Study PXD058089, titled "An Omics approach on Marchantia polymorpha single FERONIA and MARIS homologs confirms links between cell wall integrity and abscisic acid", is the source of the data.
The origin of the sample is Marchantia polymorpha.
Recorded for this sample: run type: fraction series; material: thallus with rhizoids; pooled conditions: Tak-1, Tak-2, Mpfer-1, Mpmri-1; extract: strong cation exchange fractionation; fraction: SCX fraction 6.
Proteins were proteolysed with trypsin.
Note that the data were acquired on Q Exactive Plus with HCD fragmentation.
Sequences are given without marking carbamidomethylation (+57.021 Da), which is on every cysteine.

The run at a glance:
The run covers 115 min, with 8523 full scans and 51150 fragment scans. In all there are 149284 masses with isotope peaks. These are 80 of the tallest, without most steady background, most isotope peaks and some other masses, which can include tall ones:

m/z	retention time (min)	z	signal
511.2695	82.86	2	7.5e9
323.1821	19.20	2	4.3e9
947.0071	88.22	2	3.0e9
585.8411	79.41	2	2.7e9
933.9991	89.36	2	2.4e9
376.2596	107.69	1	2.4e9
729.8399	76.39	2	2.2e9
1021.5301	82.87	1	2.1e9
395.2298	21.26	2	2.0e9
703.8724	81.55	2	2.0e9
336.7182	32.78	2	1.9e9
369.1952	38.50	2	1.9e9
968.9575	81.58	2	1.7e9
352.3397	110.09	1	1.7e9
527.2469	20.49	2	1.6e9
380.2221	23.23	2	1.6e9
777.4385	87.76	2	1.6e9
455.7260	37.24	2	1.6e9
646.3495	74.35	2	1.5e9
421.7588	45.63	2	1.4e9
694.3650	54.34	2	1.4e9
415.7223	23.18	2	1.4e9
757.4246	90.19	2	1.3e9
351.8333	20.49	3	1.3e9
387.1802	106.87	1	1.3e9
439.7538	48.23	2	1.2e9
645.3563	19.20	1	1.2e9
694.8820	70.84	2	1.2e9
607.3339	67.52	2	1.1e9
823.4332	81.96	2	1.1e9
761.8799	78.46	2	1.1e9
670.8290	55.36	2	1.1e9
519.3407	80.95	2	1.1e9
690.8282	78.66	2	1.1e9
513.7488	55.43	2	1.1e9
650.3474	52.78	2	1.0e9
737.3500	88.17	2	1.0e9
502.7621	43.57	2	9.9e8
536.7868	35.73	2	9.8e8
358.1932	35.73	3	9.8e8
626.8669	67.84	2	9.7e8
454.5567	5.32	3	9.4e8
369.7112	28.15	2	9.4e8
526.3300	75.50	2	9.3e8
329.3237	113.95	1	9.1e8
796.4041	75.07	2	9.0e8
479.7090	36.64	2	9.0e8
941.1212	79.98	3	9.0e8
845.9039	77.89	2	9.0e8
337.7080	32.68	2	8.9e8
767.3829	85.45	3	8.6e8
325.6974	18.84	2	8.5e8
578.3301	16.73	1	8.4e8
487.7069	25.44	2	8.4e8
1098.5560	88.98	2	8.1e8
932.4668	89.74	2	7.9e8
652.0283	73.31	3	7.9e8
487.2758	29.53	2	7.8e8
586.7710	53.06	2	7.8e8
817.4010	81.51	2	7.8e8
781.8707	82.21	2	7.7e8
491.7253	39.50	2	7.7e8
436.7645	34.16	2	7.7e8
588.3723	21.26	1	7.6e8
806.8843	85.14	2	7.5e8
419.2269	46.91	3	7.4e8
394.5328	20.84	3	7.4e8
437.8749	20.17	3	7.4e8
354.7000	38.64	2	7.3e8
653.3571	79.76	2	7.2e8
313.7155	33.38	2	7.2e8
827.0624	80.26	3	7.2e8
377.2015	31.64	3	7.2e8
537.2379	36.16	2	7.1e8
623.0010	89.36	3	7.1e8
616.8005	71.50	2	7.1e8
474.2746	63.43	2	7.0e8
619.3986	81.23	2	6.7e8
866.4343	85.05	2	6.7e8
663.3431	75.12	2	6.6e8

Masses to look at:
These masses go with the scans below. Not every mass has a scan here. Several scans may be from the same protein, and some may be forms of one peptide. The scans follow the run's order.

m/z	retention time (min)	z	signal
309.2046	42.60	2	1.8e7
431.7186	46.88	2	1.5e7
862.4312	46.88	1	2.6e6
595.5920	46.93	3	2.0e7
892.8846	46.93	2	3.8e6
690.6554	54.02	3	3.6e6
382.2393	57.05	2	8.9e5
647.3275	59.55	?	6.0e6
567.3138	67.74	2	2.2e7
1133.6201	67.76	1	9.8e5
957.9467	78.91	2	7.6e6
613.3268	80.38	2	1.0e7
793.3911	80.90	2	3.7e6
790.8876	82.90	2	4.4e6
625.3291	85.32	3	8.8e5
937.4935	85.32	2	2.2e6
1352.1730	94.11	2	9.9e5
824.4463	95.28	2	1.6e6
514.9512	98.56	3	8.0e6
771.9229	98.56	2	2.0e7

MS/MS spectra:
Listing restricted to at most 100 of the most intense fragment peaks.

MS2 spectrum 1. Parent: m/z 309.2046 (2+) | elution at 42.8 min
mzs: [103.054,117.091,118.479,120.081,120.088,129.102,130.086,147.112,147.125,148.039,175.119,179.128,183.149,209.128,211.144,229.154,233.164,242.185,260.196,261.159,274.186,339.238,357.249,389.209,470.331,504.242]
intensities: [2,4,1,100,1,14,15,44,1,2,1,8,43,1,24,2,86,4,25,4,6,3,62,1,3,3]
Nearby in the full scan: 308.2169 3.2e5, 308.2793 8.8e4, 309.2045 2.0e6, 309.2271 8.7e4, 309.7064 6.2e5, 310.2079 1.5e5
Shortlist: no confident match

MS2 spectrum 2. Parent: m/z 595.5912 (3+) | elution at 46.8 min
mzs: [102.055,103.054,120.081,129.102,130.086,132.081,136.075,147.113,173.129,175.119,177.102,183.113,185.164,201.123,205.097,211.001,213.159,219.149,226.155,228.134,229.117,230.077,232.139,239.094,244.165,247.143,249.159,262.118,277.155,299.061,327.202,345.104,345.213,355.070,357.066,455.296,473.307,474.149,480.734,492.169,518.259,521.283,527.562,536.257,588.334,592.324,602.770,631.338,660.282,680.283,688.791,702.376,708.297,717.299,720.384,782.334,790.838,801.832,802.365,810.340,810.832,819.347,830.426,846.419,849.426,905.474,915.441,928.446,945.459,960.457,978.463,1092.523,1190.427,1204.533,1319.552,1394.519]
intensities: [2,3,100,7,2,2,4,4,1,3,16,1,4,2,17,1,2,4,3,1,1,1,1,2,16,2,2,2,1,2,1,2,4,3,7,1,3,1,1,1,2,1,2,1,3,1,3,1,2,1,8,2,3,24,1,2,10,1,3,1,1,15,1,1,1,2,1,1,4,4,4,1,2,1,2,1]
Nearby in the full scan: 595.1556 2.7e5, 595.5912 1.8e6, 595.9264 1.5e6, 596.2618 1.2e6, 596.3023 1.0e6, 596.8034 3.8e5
Shortlist:
#1 FGFGGDDENEEDKTPK	0.99
Protein: DnaJ protein ERDJ3B (AXG93_2294s1190, A0A176WG55)
Fragment assignments: 120.081 imm F, 717.299 y13++, 205.097 b2, 177.102 a2, 244.165 y2, 819.347 y15++, 790.838 y14++, 688.791 y12++, 129.102 y1-H2O, 345.213 y3, 960.457 y8, 147.113 y1, 602.770 y10++, 473.307 y4, 588.334 y5, 226.155 y2-H2O, 708.297 y13-H2O++, 102.055 imm E, 345.104 internal GGDD, 130.086 y1-NH3, 660.282 y11++, 527.562 y14+++, 262.118 internal GFG, 1319.552 y11, 230.077 internal GGD, 1204.533 y10, 846.419 y7, 810.340 y15-H2O++, 810.832 b15-H2O++, 680.283 y12-NH3++, 474.149 internal DDEN, 327.202 y3-H2O, 480.734 y8++, 455.296 y4-H2O

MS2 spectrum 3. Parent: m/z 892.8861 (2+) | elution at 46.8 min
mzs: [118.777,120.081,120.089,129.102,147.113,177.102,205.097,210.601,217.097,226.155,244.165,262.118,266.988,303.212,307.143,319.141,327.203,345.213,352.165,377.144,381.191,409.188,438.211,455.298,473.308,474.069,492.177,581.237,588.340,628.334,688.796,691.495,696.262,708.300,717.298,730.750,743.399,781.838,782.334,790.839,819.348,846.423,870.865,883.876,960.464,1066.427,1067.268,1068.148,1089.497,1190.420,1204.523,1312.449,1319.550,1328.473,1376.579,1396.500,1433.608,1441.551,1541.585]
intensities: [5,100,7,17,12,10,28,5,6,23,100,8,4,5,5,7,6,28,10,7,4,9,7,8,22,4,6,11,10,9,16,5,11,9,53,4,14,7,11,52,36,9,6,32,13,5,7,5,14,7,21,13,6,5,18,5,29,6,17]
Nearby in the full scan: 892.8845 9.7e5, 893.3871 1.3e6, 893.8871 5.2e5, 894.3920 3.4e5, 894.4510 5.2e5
Same neutral mass as scan 2, at another charge and at about the same time. The peaks in common include scan 2's y7, y8, y10, y11, y12++, y13++, y14++ and y15++.
Shortlist:
#1 FGFGGDDENEEDKTPK	0.99
Protein: DnaJ protein ERDJ3B (AXG93_2294s1190, A0A176WG55)
Fragment assignments: 244.165 y2, 120.081 imm F, 717.298 y13++, 790.839 y14++, 819.348 y15++, 883.876 precursor-H2O++, 1433.608 y13, 205.097 b2, 345.213 y3, 226.155 y2-H2O, 473.308 y4, 1204.523 y10, 1376.579 y12, 1541.585 b14, 129.102 y1-H2O, 688.796 y12++, 1089.497 y9, 960.464 y8, 1312.449 b12, 147.113 y1, 782.334 y14-NH3++, 581.237 b6, 696.262 b7, 588.340 y5, 352.165 b3, 177.102 a2, 846.423 y7, 708.300 y13-H2O++, 409.188 b4, 455.298 y4-H2O, 262.118 internal GFG, 377.144 internal FGGD, 319.141 internal GFGG, 781.838 y14-H2O++, 1319.550 y11, 327.203 y3-H2O, 381.191 a4

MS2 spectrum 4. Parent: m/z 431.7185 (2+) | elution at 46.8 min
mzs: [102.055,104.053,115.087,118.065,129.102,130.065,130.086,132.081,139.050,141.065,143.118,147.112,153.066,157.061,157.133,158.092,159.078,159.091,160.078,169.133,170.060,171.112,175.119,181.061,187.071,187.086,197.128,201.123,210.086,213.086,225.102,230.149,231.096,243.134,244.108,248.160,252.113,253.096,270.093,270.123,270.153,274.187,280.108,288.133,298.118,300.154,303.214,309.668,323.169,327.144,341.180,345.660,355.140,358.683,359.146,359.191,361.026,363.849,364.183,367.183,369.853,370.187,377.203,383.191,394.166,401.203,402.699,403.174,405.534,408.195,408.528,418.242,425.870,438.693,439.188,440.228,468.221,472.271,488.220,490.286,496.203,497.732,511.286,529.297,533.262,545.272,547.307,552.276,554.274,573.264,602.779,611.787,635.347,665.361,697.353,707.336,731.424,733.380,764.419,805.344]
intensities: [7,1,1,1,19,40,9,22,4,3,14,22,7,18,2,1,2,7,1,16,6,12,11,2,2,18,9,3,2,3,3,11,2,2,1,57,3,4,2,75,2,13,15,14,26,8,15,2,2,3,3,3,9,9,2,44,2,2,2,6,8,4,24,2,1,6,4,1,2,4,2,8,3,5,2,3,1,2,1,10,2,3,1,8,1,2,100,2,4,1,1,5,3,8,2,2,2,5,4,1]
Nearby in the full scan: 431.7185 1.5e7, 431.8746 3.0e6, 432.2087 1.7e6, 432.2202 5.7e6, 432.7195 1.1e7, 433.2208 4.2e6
Shortlist:
#1 EWGLETK	0.99
Protein: serine--tRNA ligase (AXG93_1842s1150, A0A176WFL7)
Fragment assignments: 547.307 y5, 248.160 y2, 359.191 y3-H2O, 298.118 b2-H2O, 377.203 y3, 147.112 y1, 129.102 y1-H2O, 143.118 internal GL-CO, 288.133 a2, 171.112 internal GL, 230.149 y2-H2O, 490.286 y4, 130.086 y1-NH3, 358.683 y6-NH3++, 355.140 b3-H2O, 529.297 y5-H2O, 300.154 internal GLE, 159.091 imm W, 102.055 a1, 401.203 internal GLET, 733.380 y6, 213.086 internal ET-H2O, 231.096 internal ET, 243.134 internal LE, 472.271 y4-H2O, 244.108 internal WG, 468.221 b4-H2O

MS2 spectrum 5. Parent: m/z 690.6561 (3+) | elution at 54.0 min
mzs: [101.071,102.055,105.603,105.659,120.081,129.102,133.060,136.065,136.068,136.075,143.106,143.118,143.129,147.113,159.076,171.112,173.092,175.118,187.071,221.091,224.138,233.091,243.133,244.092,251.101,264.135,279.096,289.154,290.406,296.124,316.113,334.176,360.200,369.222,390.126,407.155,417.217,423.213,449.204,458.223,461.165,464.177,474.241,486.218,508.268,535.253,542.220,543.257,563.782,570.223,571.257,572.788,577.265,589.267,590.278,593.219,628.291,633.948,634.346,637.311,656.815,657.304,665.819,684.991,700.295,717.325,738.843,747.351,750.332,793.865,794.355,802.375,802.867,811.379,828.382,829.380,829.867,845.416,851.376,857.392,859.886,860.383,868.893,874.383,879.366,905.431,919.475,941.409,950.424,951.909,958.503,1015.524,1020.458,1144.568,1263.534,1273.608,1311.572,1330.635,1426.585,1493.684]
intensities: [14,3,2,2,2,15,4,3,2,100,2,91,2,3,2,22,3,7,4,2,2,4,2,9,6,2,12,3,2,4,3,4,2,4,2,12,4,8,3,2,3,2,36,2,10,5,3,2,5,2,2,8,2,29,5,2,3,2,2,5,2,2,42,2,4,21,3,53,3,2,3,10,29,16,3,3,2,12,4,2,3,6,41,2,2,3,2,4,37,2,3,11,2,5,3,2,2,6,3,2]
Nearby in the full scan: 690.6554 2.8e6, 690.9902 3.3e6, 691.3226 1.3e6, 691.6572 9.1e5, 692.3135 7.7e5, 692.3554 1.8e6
Shortlist:
#1 GIYDQYGEEGLKQN(deam)GGGQR	0.99
Protein: DnaJ protein ERDJ3B (AXG93_2294s1190, A0A176WG55)
Fragment assignments: 136.075 imm Y, 143.118 a2, 747.351 y14++, 665.819 y13++, 868.893 y16++, 950.424 y17++, 474.241 y5, 802.867 y15-NH3++, 589.267 y6, 171.112 b2, 717.325 y7, 811.379 y15++, 101.071 imm Q, 279.096 internal YD, 407.155 internal YDQ, 845.416 y8, 1015.524 y10, 508.268 y10++, 802.375 y15-H2O++, 244.092 internal DQ, 423.213 y8++, 572.788 y11++, 175.118 y1, 1330.635 y13, 860.383 y16-NH3++, 251.101 internal YD-CO, 637.311 y12++, 1144.568 y11, 563.782 y11-H2O++, 187.071 internal GE, 417.217 y4, 700.295 y7-NH3, 334.176 b3, 738.843 y14-NH3++, 449.204 b4, 859.886 y16-H2O++, 102.055 imm E, 316.113 internal GEE, 958.503 y9, 657.304 y13-NH3++, 656.815 y13-H2O++, 1273.608 y12, 464.177 internal DQYG, 360.200 y3, 633.948 y17+++, 1493.684 y14, 159.076 internal GE-CO, 577.265 b5, 221.091 internal YG

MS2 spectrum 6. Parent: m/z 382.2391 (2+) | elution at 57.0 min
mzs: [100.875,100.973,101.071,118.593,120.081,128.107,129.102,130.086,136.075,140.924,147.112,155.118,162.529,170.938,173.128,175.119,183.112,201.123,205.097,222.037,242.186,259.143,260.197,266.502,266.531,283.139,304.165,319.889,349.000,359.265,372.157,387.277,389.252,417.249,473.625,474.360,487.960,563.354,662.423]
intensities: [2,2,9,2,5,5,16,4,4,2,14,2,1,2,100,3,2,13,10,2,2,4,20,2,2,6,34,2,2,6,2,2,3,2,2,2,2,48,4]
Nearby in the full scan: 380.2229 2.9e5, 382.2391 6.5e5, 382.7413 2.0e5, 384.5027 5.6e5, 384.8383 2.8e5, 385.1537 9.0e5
Shortlist:
#1 TVGFVLK	0.95
Protein: Protein CHLORORESPIRATORY REDUCTION 6, chloroplastic (Mp_5g09020, A0AAF6BGG4)
Fragment assignments: 173.128 a2, 563.354 y5, 304.165 internal VGF, 260.197 y2, 129.102 y1-H2O, 147.112 y1, 201.123 b2, 205.097 internal GF, 359.265 y3, 120.081 imm F, 130.086 y1-NH3, 662.423 y6, 242.186 y2-H2O, 183.112 b2-H2O, 417.249 internal GFVL

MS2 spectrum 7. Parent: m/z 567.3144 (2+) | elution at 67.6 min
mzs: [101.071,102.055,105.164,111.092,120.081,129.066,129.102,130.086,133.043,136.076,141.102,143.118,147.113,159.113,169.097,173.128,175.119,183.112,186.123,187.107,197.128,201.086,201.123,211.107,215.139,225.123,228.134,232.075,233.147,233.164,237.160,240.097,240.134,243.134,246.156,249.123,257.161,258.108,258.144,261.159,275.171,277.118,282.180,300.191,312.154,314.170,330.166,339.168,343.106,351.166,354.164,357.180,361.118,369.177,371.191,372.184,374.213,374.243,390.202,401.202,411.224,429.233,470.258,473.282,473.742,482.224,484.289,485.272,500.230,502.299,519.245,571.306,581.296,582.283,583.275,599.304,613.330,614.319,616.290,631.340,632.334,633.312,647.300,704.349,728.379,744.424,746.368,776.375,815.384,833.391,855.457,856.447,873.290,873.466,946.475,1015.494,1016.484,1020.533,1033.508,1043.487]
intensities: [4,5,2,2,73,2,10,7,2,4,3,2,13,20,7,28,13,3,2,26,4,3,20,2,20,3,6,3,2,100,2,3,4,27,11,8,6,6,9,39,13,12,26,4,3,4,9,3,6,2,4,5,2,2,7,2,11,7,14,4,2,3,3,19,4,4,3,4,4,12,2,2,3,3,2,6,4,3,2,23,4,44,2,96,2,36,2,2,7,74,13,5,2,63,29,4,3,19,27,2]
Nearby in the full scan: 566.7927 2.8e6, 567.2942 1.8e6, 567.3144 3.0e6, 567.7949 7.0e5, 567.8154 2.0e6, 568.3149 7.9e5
Shortlist:
#1 LFELEQVQK	0.99
Protein: serine--tRNA ligase (AXG93_1842s1150, A0A176WFL7)
Fragment assignments: 233.164 a2, 120.081 imm F, 873.466 y7, 261.159 b2, 744.424 y6, 631.340 y5, 1020.533 y8, 390.202 b3, 147.113 y1, 855.457 y7-H2O, 275.171 y2, 502.299 y4, 129.102 y1-H2O, 258.144 y2-NH3, 374.243 y3, 371.191 internal LEQ, 130.086 y1-NH3, 257.161 y2-H2O, 856.447 y7-NH3, 102.055 imm E, 613.330 y5-H2O, 485.272 b4-H2O, 101.071 imm Q, 632.334 b5, 614.319 b5-H2O, 484.289 y4-H2O, 470.258 internal LEQV, 519.245 internal FELE
Further peaks fit a co-eluting peptide: VSLEACVQAR (2+), giving 175.119 y1, 187.107 b2, 246.156 y2, 300.191 b3, 374.213 y3, 429.233 b4, 473.282 y4, 633.312 y5, 704.349 y6, 833.391 y7, 946.475 y8, 1033.508 y9

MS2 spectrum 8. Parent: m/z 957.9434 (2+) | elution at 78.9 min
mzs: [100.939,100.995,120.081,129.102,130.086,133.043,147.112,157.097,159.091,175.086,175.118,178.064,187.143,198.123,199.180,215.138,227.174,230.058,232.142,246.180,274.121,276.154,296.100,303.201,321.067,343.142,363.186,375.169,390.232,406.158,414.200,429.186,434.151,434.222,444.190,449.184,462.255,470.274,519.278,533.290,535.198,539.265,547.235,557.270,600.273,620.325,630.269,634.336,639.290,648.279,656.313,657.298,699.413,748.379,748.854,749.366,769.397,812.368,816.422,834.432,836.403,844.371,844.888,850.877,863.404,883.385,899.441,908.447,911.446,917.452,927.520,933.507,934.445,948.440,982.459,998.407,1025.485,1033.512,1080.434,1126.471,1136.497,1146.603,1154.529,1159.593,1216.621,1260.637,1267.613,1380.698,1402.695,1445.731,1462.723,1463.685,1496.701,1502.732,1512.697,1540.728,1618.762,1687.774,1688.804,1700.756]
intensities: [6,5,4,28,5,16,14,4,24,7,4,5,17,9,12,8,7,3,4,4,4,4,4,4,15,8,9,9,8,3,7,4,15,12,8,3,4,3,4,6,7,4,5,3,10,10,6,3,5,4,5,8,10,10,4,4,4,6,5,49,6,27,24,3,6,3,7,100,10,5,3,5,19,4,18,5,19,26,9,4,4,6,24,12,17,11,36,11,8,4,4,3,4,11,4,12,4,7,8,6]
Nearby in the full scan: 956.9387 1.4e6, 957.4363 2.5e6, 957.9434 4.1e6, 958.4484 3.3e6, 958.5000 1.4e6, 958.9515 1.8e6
Shortlist:
#1 TICCILENYQTESGVK	0.90
Protein: serine--tRNA ligase (AXG93_1842s1150, A0A176WFL7)
Fragment assignments: 1267.613 y11, 129.102 y1-H2O, 1154.529 y10, 1025.485 y9, 187.143 a2, 133.043 imm C(cam), 434.151 internal ICC, 147.112 y1, 1540.728 y13, 1380.698 y12, 620.325 y6, 911.446 y8, 748.379 y7, 375.169 b3, 215.138 b2, 390.232 y4, 535.198 b4, 630.269 b5-H2O, 1700.756 y14, 130.086 y1-NH3, 547.235 internal ICCI, 246.180 y2, 648.279 b5, 519.278 y5, 303.201 y3, 850.877 y14++
Further peaks fit a co-eluting peptide: IIWGGQNIVANDATSEVK (2+), giving 227.174 b2, 462.255 y4, 470.274 b4, 634.336 y6, 749.366 y7, 769.397 b7, 863.404 y8, 934.445 y9, 1033.512 y10, 1146.603 y11, 1260.637 y12, 1502.732 y15

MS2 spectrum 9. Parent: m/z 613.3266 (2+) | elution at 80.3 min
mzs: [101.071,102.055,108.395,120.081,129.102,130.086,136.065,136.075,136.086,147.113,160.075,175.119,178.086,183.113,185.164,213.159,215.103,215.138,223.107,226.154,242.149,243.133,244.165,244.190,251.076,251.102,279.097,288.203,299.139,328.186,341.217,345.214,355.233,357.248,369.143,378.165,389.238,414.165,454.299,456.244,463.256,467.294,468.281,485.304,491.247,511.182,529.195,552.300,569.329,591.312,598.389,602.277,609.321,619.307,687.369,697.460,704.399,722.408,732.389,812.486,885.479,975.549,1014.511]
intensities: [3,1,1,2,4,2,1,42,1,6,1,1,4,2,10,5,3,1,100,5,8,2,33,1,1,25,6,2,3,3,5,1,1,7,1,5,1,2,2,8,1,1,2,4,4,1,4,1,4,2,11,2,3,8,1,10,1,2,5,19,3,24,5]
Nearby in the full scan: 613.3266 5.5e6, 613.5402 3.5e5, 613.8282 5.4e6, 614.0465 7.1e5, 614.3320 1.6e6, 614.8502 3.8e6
Shortlist:
#1 SYYDVLQIPK	0.99
Protein: DnaJ protein ERDJ3B (AXG93_2294s1190, A0A176WG55)
Fragment assignments: 223.107 a2, 136.075 imm Y, 244.165 y2, 251.102 b2, 975.549 y8, 812.486 y7, 598.389 y5, 697.460 y6, 185.164 internal VL-CO, 242.149 internal LQ, 456.244 internal DVLQ, 357.248 y3, 279.097 internal YD, 147.113 y1, 213.159 internal VL, 378.165 internal YDV, 341.217 internal VLQ, 226.154 y2-H2O, 485.304 y4, 491.247 internal YDVL, 129.102 y1-H2O, 529.195 b4, 328.186 internal DVL, 101.071 imm Q, 215.103 internal DV, 130.086 y1-NH3, 454.299 internal VLQI, 468.281 y4-NH3, 414.165 b3, 355.233 internal LQI, 467.294 y4-H2O, 511.182 b4-H2O

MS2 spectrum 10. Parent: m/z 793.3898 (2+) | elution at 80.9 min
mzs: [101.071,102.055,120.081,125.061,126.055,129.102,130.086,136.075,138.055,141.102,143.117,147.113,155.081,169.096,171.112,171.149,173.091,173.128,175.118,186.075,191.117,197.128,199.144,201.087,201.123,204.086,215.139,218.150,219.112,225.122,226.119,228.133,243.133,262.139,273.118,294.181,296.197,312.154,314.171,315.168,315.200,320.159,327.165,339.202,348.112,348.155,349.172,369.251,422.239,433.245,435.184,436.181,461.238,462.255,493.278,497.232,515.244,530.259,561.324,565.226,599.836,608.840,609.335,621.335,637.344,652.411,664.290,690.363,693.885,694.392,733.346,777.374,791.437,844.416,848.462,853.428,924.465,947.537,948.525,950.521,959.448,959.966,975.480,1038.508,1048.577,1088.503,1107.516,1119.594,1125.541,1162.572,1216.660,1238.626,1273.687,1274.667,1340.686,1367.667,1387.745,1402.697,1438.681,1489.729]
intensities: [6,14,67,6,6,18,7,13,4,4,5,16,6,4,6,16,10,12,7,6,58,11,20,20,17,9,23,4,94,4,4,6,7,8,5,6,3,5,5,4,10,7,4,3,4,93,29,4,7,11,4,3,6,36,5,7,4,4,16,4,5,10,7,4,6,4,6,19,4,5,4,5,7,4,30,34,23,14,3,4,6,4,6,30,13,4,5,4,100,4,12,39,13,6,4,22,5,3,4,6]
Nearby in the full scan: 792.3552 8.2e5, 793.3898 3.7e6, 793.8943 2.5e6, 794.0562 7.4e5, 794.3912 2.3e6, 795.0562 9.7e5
Shortlist:
#1 FAEISNAYEVLSDK	0.99
Protein: DnaJ protein ERDJ3B (AXG93_2294s1190, A0A176WG55)
Fragment assignments: 1125.541 y10, 219.112 b2, 348.155 b3, 120.081 imm F, 191.117 a2, 1238.626 y11, 462.255 y4, 853.428 y7, 1038.508 y9, 349.172 y3, 924.465 y8, 215.139 internal EI-CO, 1367.667 y12, 201.087 internal AE, 690.363 y6, 129.102 y1-H2O, 201.123 internal IS, 561.324 y5, 147.113 y1, 102.055 imm E, 136.075 imm Y, 173.128 internal IS-CO, 433.245 a4, 173.091 internal AE-CO, 262.139 y2, 243.133 internal EI, 320.159 a3, 130.086 y1-NH3, 461.238 b4, 273.118 internal SNA, 314.171 internal AEI, 225.122 internal EI-H2O, 733.346 b7, 315.168 internal ISN, 530.259 b5-H2O, 436.181 internal SNAY

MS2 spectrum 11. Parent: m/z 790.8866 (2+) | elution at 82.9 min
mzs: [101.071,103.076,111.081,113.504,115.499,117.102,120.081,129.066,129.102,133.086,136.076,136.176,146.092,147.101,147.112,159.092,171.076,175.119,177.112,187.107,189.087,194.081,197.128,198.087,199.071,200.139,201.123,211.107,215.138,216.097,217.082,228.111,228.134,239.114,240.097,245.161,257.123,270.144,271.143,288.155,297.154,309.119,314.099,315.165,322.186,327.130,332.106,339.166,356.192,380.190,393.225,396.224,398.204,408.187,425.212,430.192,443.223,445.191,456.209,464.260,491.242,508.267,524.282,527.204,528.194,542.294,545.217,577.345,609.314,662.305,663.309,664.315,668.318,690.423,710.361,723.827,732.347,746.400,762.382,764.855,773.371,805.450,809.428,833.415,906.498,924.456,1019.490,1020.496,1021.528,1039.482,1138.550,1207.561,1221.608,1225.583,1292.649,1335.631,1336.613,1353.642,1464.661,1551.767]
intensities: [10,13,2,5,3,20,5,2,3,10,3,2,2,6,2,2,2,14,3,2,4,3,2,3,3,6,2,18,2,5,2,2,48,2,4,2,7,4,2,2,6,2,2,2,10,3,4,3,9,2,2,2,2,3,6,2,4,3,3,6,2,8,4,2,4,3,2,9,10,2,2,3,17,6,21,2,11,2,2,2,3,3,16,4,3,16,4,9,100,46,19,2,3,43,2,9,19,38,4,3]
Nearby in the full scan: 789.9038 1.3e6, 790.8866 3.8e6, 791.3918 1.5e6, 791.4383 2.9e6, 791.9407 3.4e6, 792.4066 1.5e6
Shortlist:
#1 VQQSVDDVTTWFR	0.99
Protein: PsbP C-terminal domain-containing protein (AXG93_1487s1320, A0A176WQL4)
Fragment assignments: 228.134 b2, 1039.482 y8, 1225.583 y10, 1353.642 y11, 710.361 y5, 1138.550 y9, 1336.613 y11-NH3, 211.107 b2-NH3, 668.318 y11-H2O++, 924.456 y7, 809.428 y6, 175.119 y1, 732.347 y12-H2O++, 609.314 y4, 322.186 y2, 101.071 imm Q, 1335.631 y11-H2O, 356.192 b3, 508.267 y3, 257.123 internal QQ, 297.154 internal QSV-H2O, 200.139 a2, 425.212 b4-H2O, 120.081 imm F, 216.097 internal QS, 1464.661 y12-NH3, 524.282 b5-H2O, 443.223 b4, 339.166 b3-NH3, 198.087 internal QS-H2O, 542.294 b5, 1207.561 y10-H2O, 201.123 internal VT, 159.092 imm W, 315.165 internal QSV, 187.107 internal SV, 491.242 y3-NH3, 430.192 internal QSVD

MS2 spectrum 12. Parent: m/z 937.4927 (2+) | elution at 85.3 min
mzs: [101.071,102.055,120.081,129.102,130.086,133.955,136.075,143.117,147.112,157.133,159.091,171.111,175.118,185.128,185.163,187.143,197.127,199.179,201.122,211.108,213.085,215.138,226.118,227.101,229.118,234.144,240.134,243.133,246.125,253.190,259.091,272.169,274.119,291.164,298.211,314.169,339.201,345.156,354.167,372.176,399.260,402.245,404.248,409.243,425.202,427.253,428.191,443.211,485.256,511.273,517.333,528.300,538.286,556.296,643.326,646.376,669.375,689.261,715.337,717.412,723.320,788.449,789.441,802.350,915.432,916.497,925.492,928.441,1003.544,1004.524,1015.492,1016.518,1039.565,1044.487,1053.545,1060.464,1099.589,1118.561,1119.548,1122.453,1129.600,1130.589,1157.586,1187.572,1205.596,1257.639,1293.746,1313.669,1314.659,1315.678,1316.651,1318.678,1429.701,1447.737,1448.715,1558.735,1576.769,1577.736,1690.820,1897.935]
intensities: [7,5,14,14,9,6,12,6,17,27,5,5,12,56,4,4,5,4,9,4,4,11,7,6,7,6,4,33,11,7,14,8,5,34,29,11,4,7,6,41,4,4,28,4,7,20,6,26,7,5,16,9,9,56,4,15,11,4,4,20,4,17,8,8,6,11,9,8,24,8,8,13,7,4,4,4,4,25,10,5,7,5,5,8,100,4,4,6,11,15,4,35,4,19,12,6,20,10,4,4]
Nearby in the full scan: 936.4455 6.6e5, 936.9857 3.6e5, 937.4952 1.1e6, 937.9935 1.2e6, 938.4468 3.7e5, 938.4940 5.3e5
Shortlist:
#1 AIIEEISDSQAAEILGSK	0.99
Protein: Uncharacterized protein (Mp_3g01730, A0AAF6AWE8)
Fragment assignments: 1205.596 y12, 185.128 b2, 556.296 b5, 372.176 internal IEE, 1318.678 y13, 291.164 y3, 243.133 internal IE, 298.211 b3, 404.248 y4, 157.133 a2, 1118.561 y11, 1003.544 y10, 717.412 y7, 1576.769 y15, 427.253 b4, 1447.737 y14, 147.112 y1, 788.449 y8, 517.333 y5, 646.376 y6, 129.102 y1-H2O, 259.091 internal EE, 215.138 internal IE-CO, 669.375 b6, 916.497 y9, 314.169 internal AEI, 528.300 a5, 538.286 b5-H2O, 130.086 y1-NH3, 201.122 internal IS, 1187.572 y12-H2O, 485.256 internal IIEE, 101.071 imm Q, 1558.735 y15-H2O, 234.144 y2, 354.167 internal IEE-H2O, 143.117 internal LG-CO, 171.111 internal LG, 102.055 imm E, 1429.701 y14-H2O, 409.243 b4-H2O, 399.260 a4

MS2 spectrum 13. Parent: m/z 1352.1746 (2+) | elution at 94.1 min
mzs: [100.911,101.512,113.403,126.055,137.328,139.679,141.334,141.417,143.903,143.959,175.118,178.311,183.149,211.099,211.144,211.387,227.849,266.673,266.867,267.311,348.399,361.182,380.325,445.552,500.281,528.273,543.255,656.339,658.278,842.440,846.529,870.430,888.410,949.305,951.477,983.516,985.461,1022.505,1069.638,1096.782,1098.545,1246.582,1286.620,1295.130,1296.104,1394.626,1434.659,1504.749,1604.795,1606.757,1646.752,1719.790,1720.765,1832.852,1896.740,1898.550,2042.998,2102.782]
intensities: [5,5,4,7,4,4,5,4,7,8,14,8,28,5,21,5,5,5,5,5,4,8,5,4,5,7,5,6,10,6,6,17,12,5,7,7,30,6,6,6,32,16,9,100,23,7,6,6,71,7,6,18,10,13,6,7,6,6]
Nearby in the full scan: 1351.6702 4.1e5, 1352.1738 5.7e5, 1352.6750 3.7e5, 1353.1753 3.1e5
Shortlist:
#1 IPPGYQDVLDPLNEEALNSLYGER with an M+1 precursor	0.90
Protein: PsbP C-terminal domain-containing protein (AXG93_1487s1320, A0A176WQL4)
Fragment assignments: 1295.130 y23++, 1604.795 y14, 1098.545 b10, 183.149 a2, 211.144 b2, 1719.790 y15, 870.430 b8, 1246.582 y22++, 175.118 y1, 658.278 internal PPGYQD, 1286.620 y23-NH3++, 361.182 y3, 983.516 b9, 528.273 b5, 951.477 y8, 656.339 b6, 842.440 a8, 543.255 internal PPGYQ

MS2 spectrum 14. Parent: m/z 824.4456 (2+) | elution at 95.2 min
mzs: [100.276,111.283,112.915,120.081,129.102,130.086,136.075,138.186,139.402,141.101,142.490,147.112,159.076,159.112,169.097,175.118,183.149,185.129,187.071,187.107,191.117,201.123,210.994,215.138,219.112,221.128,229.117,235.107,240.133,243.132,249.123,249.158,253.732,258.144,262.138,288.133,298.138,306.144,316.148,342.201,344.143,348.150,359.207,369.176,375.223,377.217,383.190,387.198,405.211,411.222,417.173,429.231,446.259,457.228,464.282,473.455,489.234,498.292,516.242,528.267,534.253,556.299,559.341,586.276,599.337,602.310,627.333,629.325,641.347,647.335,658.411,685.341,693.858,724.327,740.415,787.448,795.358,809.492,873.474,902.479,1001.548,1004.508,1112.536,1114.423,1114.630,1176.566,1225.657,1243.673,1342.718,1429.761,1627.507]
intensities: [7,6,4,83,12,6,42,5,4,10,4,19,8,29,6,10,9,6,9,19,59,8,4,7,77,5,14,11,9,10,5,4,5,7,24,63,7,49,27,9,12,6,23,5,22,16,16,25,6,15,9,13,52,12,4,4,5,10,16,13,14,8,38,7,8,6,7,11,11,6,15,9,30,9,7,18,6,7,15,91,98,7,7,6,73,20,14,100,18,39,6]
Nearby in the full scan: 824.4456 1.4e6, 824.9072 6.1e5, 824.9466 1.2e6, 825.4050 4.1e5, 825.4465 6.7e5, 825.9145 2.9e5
Shortlist:
#1 FASVELVDEVIALDK	0.99
Protein: serine--tRNA ligase (AXG93_1842s1150, A0A176WFL7)
Fragment assignments: 1243.673 y11, 1001.548 y9, 902.479 y8, 120.081 imm F, 219.112 b2, 1114.630 y10, 288.133 b3-H2O, 191.117 a2, 446.259 y4, 306.144 b3, 1429.761 y13, 559.341 y5, 159.112 internal SV-CO, 316.148 internal SVE, 387.198 b4-H2O, 262.138 y2, 375.223 y3, 187.107 internal SV, 147.112 y1, 787.448 y7, 377.217 a4, 516.242 b5-H2O, 658.411 y6, 534.253 b5, 229.117 internal VE, 1225.657 y11-H2O, 429.231 y4-NH3, 457.228 internal ELVD, 129.102 y1-H2O, 344.143 internal VDE, 629.325 b6-H2O, 243.132 internal EL, 342.201 internal VEL, 240.133 internal ASV-H2O, 159.076 internal AS, 201.123 internal VE-CO, 298.138 internal SVE-H2O, 215.138 internal EL-CO, 258.144 internal ASV, 169.097 internal SV-H2O, 185.129 internal IA, 405.211 b4, 647.335 b6, 130.086 y1-NH3

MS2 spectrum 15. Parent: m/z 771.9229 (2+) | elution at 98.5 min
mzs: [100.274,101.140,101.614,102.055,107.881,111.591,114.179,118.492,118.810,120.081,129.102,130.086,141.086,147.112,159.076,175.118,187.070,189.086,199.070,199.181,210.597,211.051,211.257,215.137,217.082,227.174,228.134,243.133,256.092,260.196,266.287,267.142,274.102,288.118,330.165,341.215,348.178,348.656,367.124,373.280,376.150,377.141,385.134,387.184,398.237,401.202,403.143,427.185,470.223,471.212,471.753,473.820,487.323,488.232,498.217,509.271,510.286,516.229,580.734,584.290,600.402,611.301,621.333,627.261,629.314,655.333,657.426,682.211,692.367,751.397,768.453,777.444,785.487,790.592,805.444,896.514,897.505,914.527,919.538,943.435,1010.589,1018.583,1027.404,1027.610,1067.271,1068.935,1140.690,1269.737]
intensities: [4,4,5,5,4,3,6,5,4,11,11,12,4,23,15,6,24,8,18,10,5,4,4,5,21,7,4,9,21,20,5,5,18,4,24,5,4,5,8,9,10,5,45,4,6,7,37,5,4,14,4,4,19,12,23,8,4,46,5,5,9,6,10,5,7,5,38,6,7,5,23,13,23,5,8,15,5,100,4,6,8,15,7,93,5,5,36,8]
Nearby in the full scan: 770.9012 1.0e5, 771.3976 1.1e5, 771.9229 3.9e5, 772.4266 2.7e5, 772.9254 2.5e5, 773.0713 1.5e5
Shortlist:
#1 DASELIEQGLNLLK	0.99
Protein: serine--tRNA ligase (AXG93_1842s1150, A0A176WFL7)
Fragment assignments: 914.527 y8, 1027.610 y9, 516.229 b5, 385.134 b4-H2O, 657.426 y6, 403.143 b4, 1140.690 y10, 330.165 internal SEL, 187.070 b2, 147.112 y1, 498.217 b5-H2O, 768.453 y7-NH3, 785.487 y7, 217.082 internal SE, 256.092 b3-H2O, 260.196 y2, 487.323 y4, 199.070 internal SE-H2O, 274.102 b3, 896.514 y8-H2O, 159.076 a2, 488.232 a5, 130.086 y1-NH3, 129.102 y1-H2O, 199.181 internal LI-CO, 373.280 y3, 243.133 internal EL, 600.402 y5, 189.086 internal SE-CO, 1269.737 y11, 1010.589 y9-NH3, 401.202 internal ASEL, 629.314 b6, 227.174 internal LI, 943.435 b9, 611.301 b6-H2O, 398.237 internal GLNL, 102.055 imm E, 897.505 y8-NH3, 215.137 internal EL-CO, 341.215 internal LNL, 288.118 internal ASE, 228.134 internal LN

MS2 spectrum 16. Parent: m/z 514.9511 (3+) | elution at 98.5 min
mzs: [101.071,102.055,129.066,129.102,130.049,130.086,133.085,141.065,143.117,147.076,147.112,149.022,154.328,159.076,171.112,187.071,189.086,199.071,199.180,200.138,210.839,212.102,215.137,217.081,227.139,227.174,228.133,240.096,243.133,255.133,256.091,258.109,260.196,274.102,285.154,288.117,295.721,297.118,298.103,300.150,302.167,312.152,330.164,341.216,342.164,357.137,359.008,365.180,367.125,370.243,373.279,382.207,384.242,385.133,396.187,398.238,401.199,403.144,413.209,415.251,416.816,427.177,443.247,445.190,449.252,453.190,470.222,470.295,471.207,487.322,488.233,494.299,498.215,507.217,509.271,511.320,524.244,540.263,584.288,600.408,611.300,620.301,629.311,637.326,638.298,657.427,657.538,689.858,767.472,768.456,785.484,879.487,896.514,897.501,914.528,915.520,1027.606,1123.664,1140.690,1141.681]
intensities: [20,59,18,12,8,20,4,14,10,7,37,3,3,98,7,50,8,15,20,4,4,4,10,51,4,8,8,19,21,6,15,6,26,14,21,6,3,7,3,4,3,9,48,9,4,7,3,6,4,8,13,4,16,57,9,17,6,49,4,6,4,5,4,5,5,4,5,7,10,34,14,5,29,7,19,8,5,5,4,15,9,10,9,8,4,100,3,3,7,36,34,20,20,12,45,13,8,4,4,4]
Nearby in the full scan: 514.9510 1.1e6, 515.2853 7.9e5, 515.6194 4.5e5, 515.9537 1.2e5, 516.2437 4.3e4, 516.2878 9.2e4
Same neutral mass as scan 15, at another charge and at about the same time. Recurring here: scan 15's y3, y4, y5, y6, y7, y8, y9 and y10.
Shortlist:
#1 DASELIEQGLNLLK	0.99
Protein: serine--tRNA ligase (AXG93_1842s1150, A0A176WFL7)
Fragment assignments: 657.427 y6, 159.076 a2, 102.055 imm E, 385.133 b4-H2O, 217.081 internal SE, 187.071 b2, 403.144 b4, 330.164 internal SEL, 914.528 y8, 147.112 y1, 768.456 y7-NH3, 785.484 y7, 487.322 y4, 498.215 b5-H2O, 260.196 y2, 243.133 internal EL, 285.154 internal GLN, 199.180 internal LI-CO, 101.071 imm Q, 130.086 y1-NH3, 896.514 y8-H2O, 509.271 precursor-NH3+++, 240.096 internal EQ-H2O, 398.238 internal GLNL, 256.091 b3-H2O, 199.071 internal SE-H2O, 600.408 y5, 274.102 b3, 373.279 y3, 129.102 y1-H2O, 897.501 y8-NH3, 215.137 internal EL-CO, 143.117 internal GL-CO, 312.152 internal SEL-H2O, 629.311 b6, 341.216 internal LNL, 611.300 b6-H2O, 189.086 internal SE-CO, 1027.606 y9, 227.174 internal LI, 228.133 internal LN, 470.295 y4-NH3, 171.112 internal GL, 401.199 internal ASEL, 288.117 internal ASE, 258.109 internal EQ, 449.252 y8-NH3++, 1123.664 y10-NH3, 200.138 internal LN-CO, 443.247 internal SELI, 413.209 internal QGLN, 1140.690 y10

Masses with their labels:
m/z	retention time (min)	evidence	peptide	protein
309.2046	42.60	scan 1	unlabelled	-
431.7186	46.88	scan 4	EWGLETK	serine--tRNA ligase (A0A176WFL7)
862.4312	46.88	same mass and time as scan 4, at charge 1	EWGLETK	serine--tRNA ligase (A0A176WFL7)
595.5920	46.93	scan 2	FGFGGDDENEEDKTPK	DnaJ protein ERDJ3B (A0A176WG55)
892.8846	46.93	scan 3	FGFGGDDENEEDKTPK	DnaJ protein ERDJ3B (A0A176WG55)
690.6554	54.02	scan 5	GIYDQYGEEGLKQN(deam)GGGQR	DnaJ protein ERDJ3B (A0A176WG55)
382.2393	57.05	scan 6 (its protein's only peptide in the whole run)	TVGFVLK	Protein CHLORORESPIRATORY REDUCTION 6, chloroplastic (A0AAF6BGG4) (rests on one peptide)
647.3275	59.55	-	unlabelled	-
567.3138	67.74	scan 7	LFELEQVQK	serine--tRNA ligase (A0A176WFL7)
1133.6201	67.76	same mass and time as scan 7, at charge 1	LFELEQVQK	serine--tRNA ligase (A0A176WFL7)
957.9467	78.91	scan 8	TICCILENYQTESGVK	serine--tRNA ligase (A0A176WFL7)
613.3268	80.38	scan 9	SYYDVLQIPK	DnaJ protein ERDJ3B (A0A176WG55)
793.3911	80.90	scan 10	FAEISNAYEVLSDK	DnaJ protein ERDJ3B (A0A176WG55)
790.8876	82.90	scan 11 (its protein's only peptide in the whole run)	VQQSVDDVTTWFR	PsbP C-terminal domain-containing protein (A0A176WQL4) (rests on one peptide)
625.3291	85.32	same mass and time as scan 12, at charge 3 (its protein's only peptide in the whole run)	AIIEEISDSQAAEILGSK	Uncharacterized protein (A0AAF6AWE8) (rests on one peptide)
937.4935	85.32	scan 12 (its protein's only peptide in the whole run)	AIIEEISDSQAAEILGSK	Uncharacterized protein (A0AAF6AWE8) (rests on one peptide)
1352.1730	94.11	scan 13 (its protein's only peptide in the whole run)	IPPGYQDVLDPLNEEALNSLYGER with an M+1 precursor	PsbP C-terminal domain-containing protein (A0A176WQL4) (rests on one peptide)
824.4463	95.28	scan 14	FASVELVDEVIALDK	serine--tRNA ligase (A0A176WFL7)
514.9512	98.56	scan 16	DASELIEQGLNLLK	serine--tRNA ligase (A0A176WFL7)
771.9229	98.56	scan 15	DASELIEQGLNLLK	serine--tRNA ligase (A0A176WFL7)

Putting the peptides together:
- Scans 2, 3, 5, 9 and 10: 4 peptides of DnaJ protein ERDJ3B (AXG93_2294s1190, A0A176WG55). These scans cover residues 74-83, 116-129, 133-151 and 171-186 of its 400 residues.
- Scans 4, 7, 8, 14, 15 and 16: 5 peptides of serine--tRNA ligase (AXG93_1842s1150, A0A176WFL7). These scans cover residues 25-39, 45-53, 71-84, 129-135 and 401-416 of its 463 residues.
- Scans 11 and 13: 2 peptides of PsbP C-terminal domain-containing protein (AXG93_1487s1320, A0A176WQL4). These scans cover residues 136-148 and 158-181 of its 309 residues.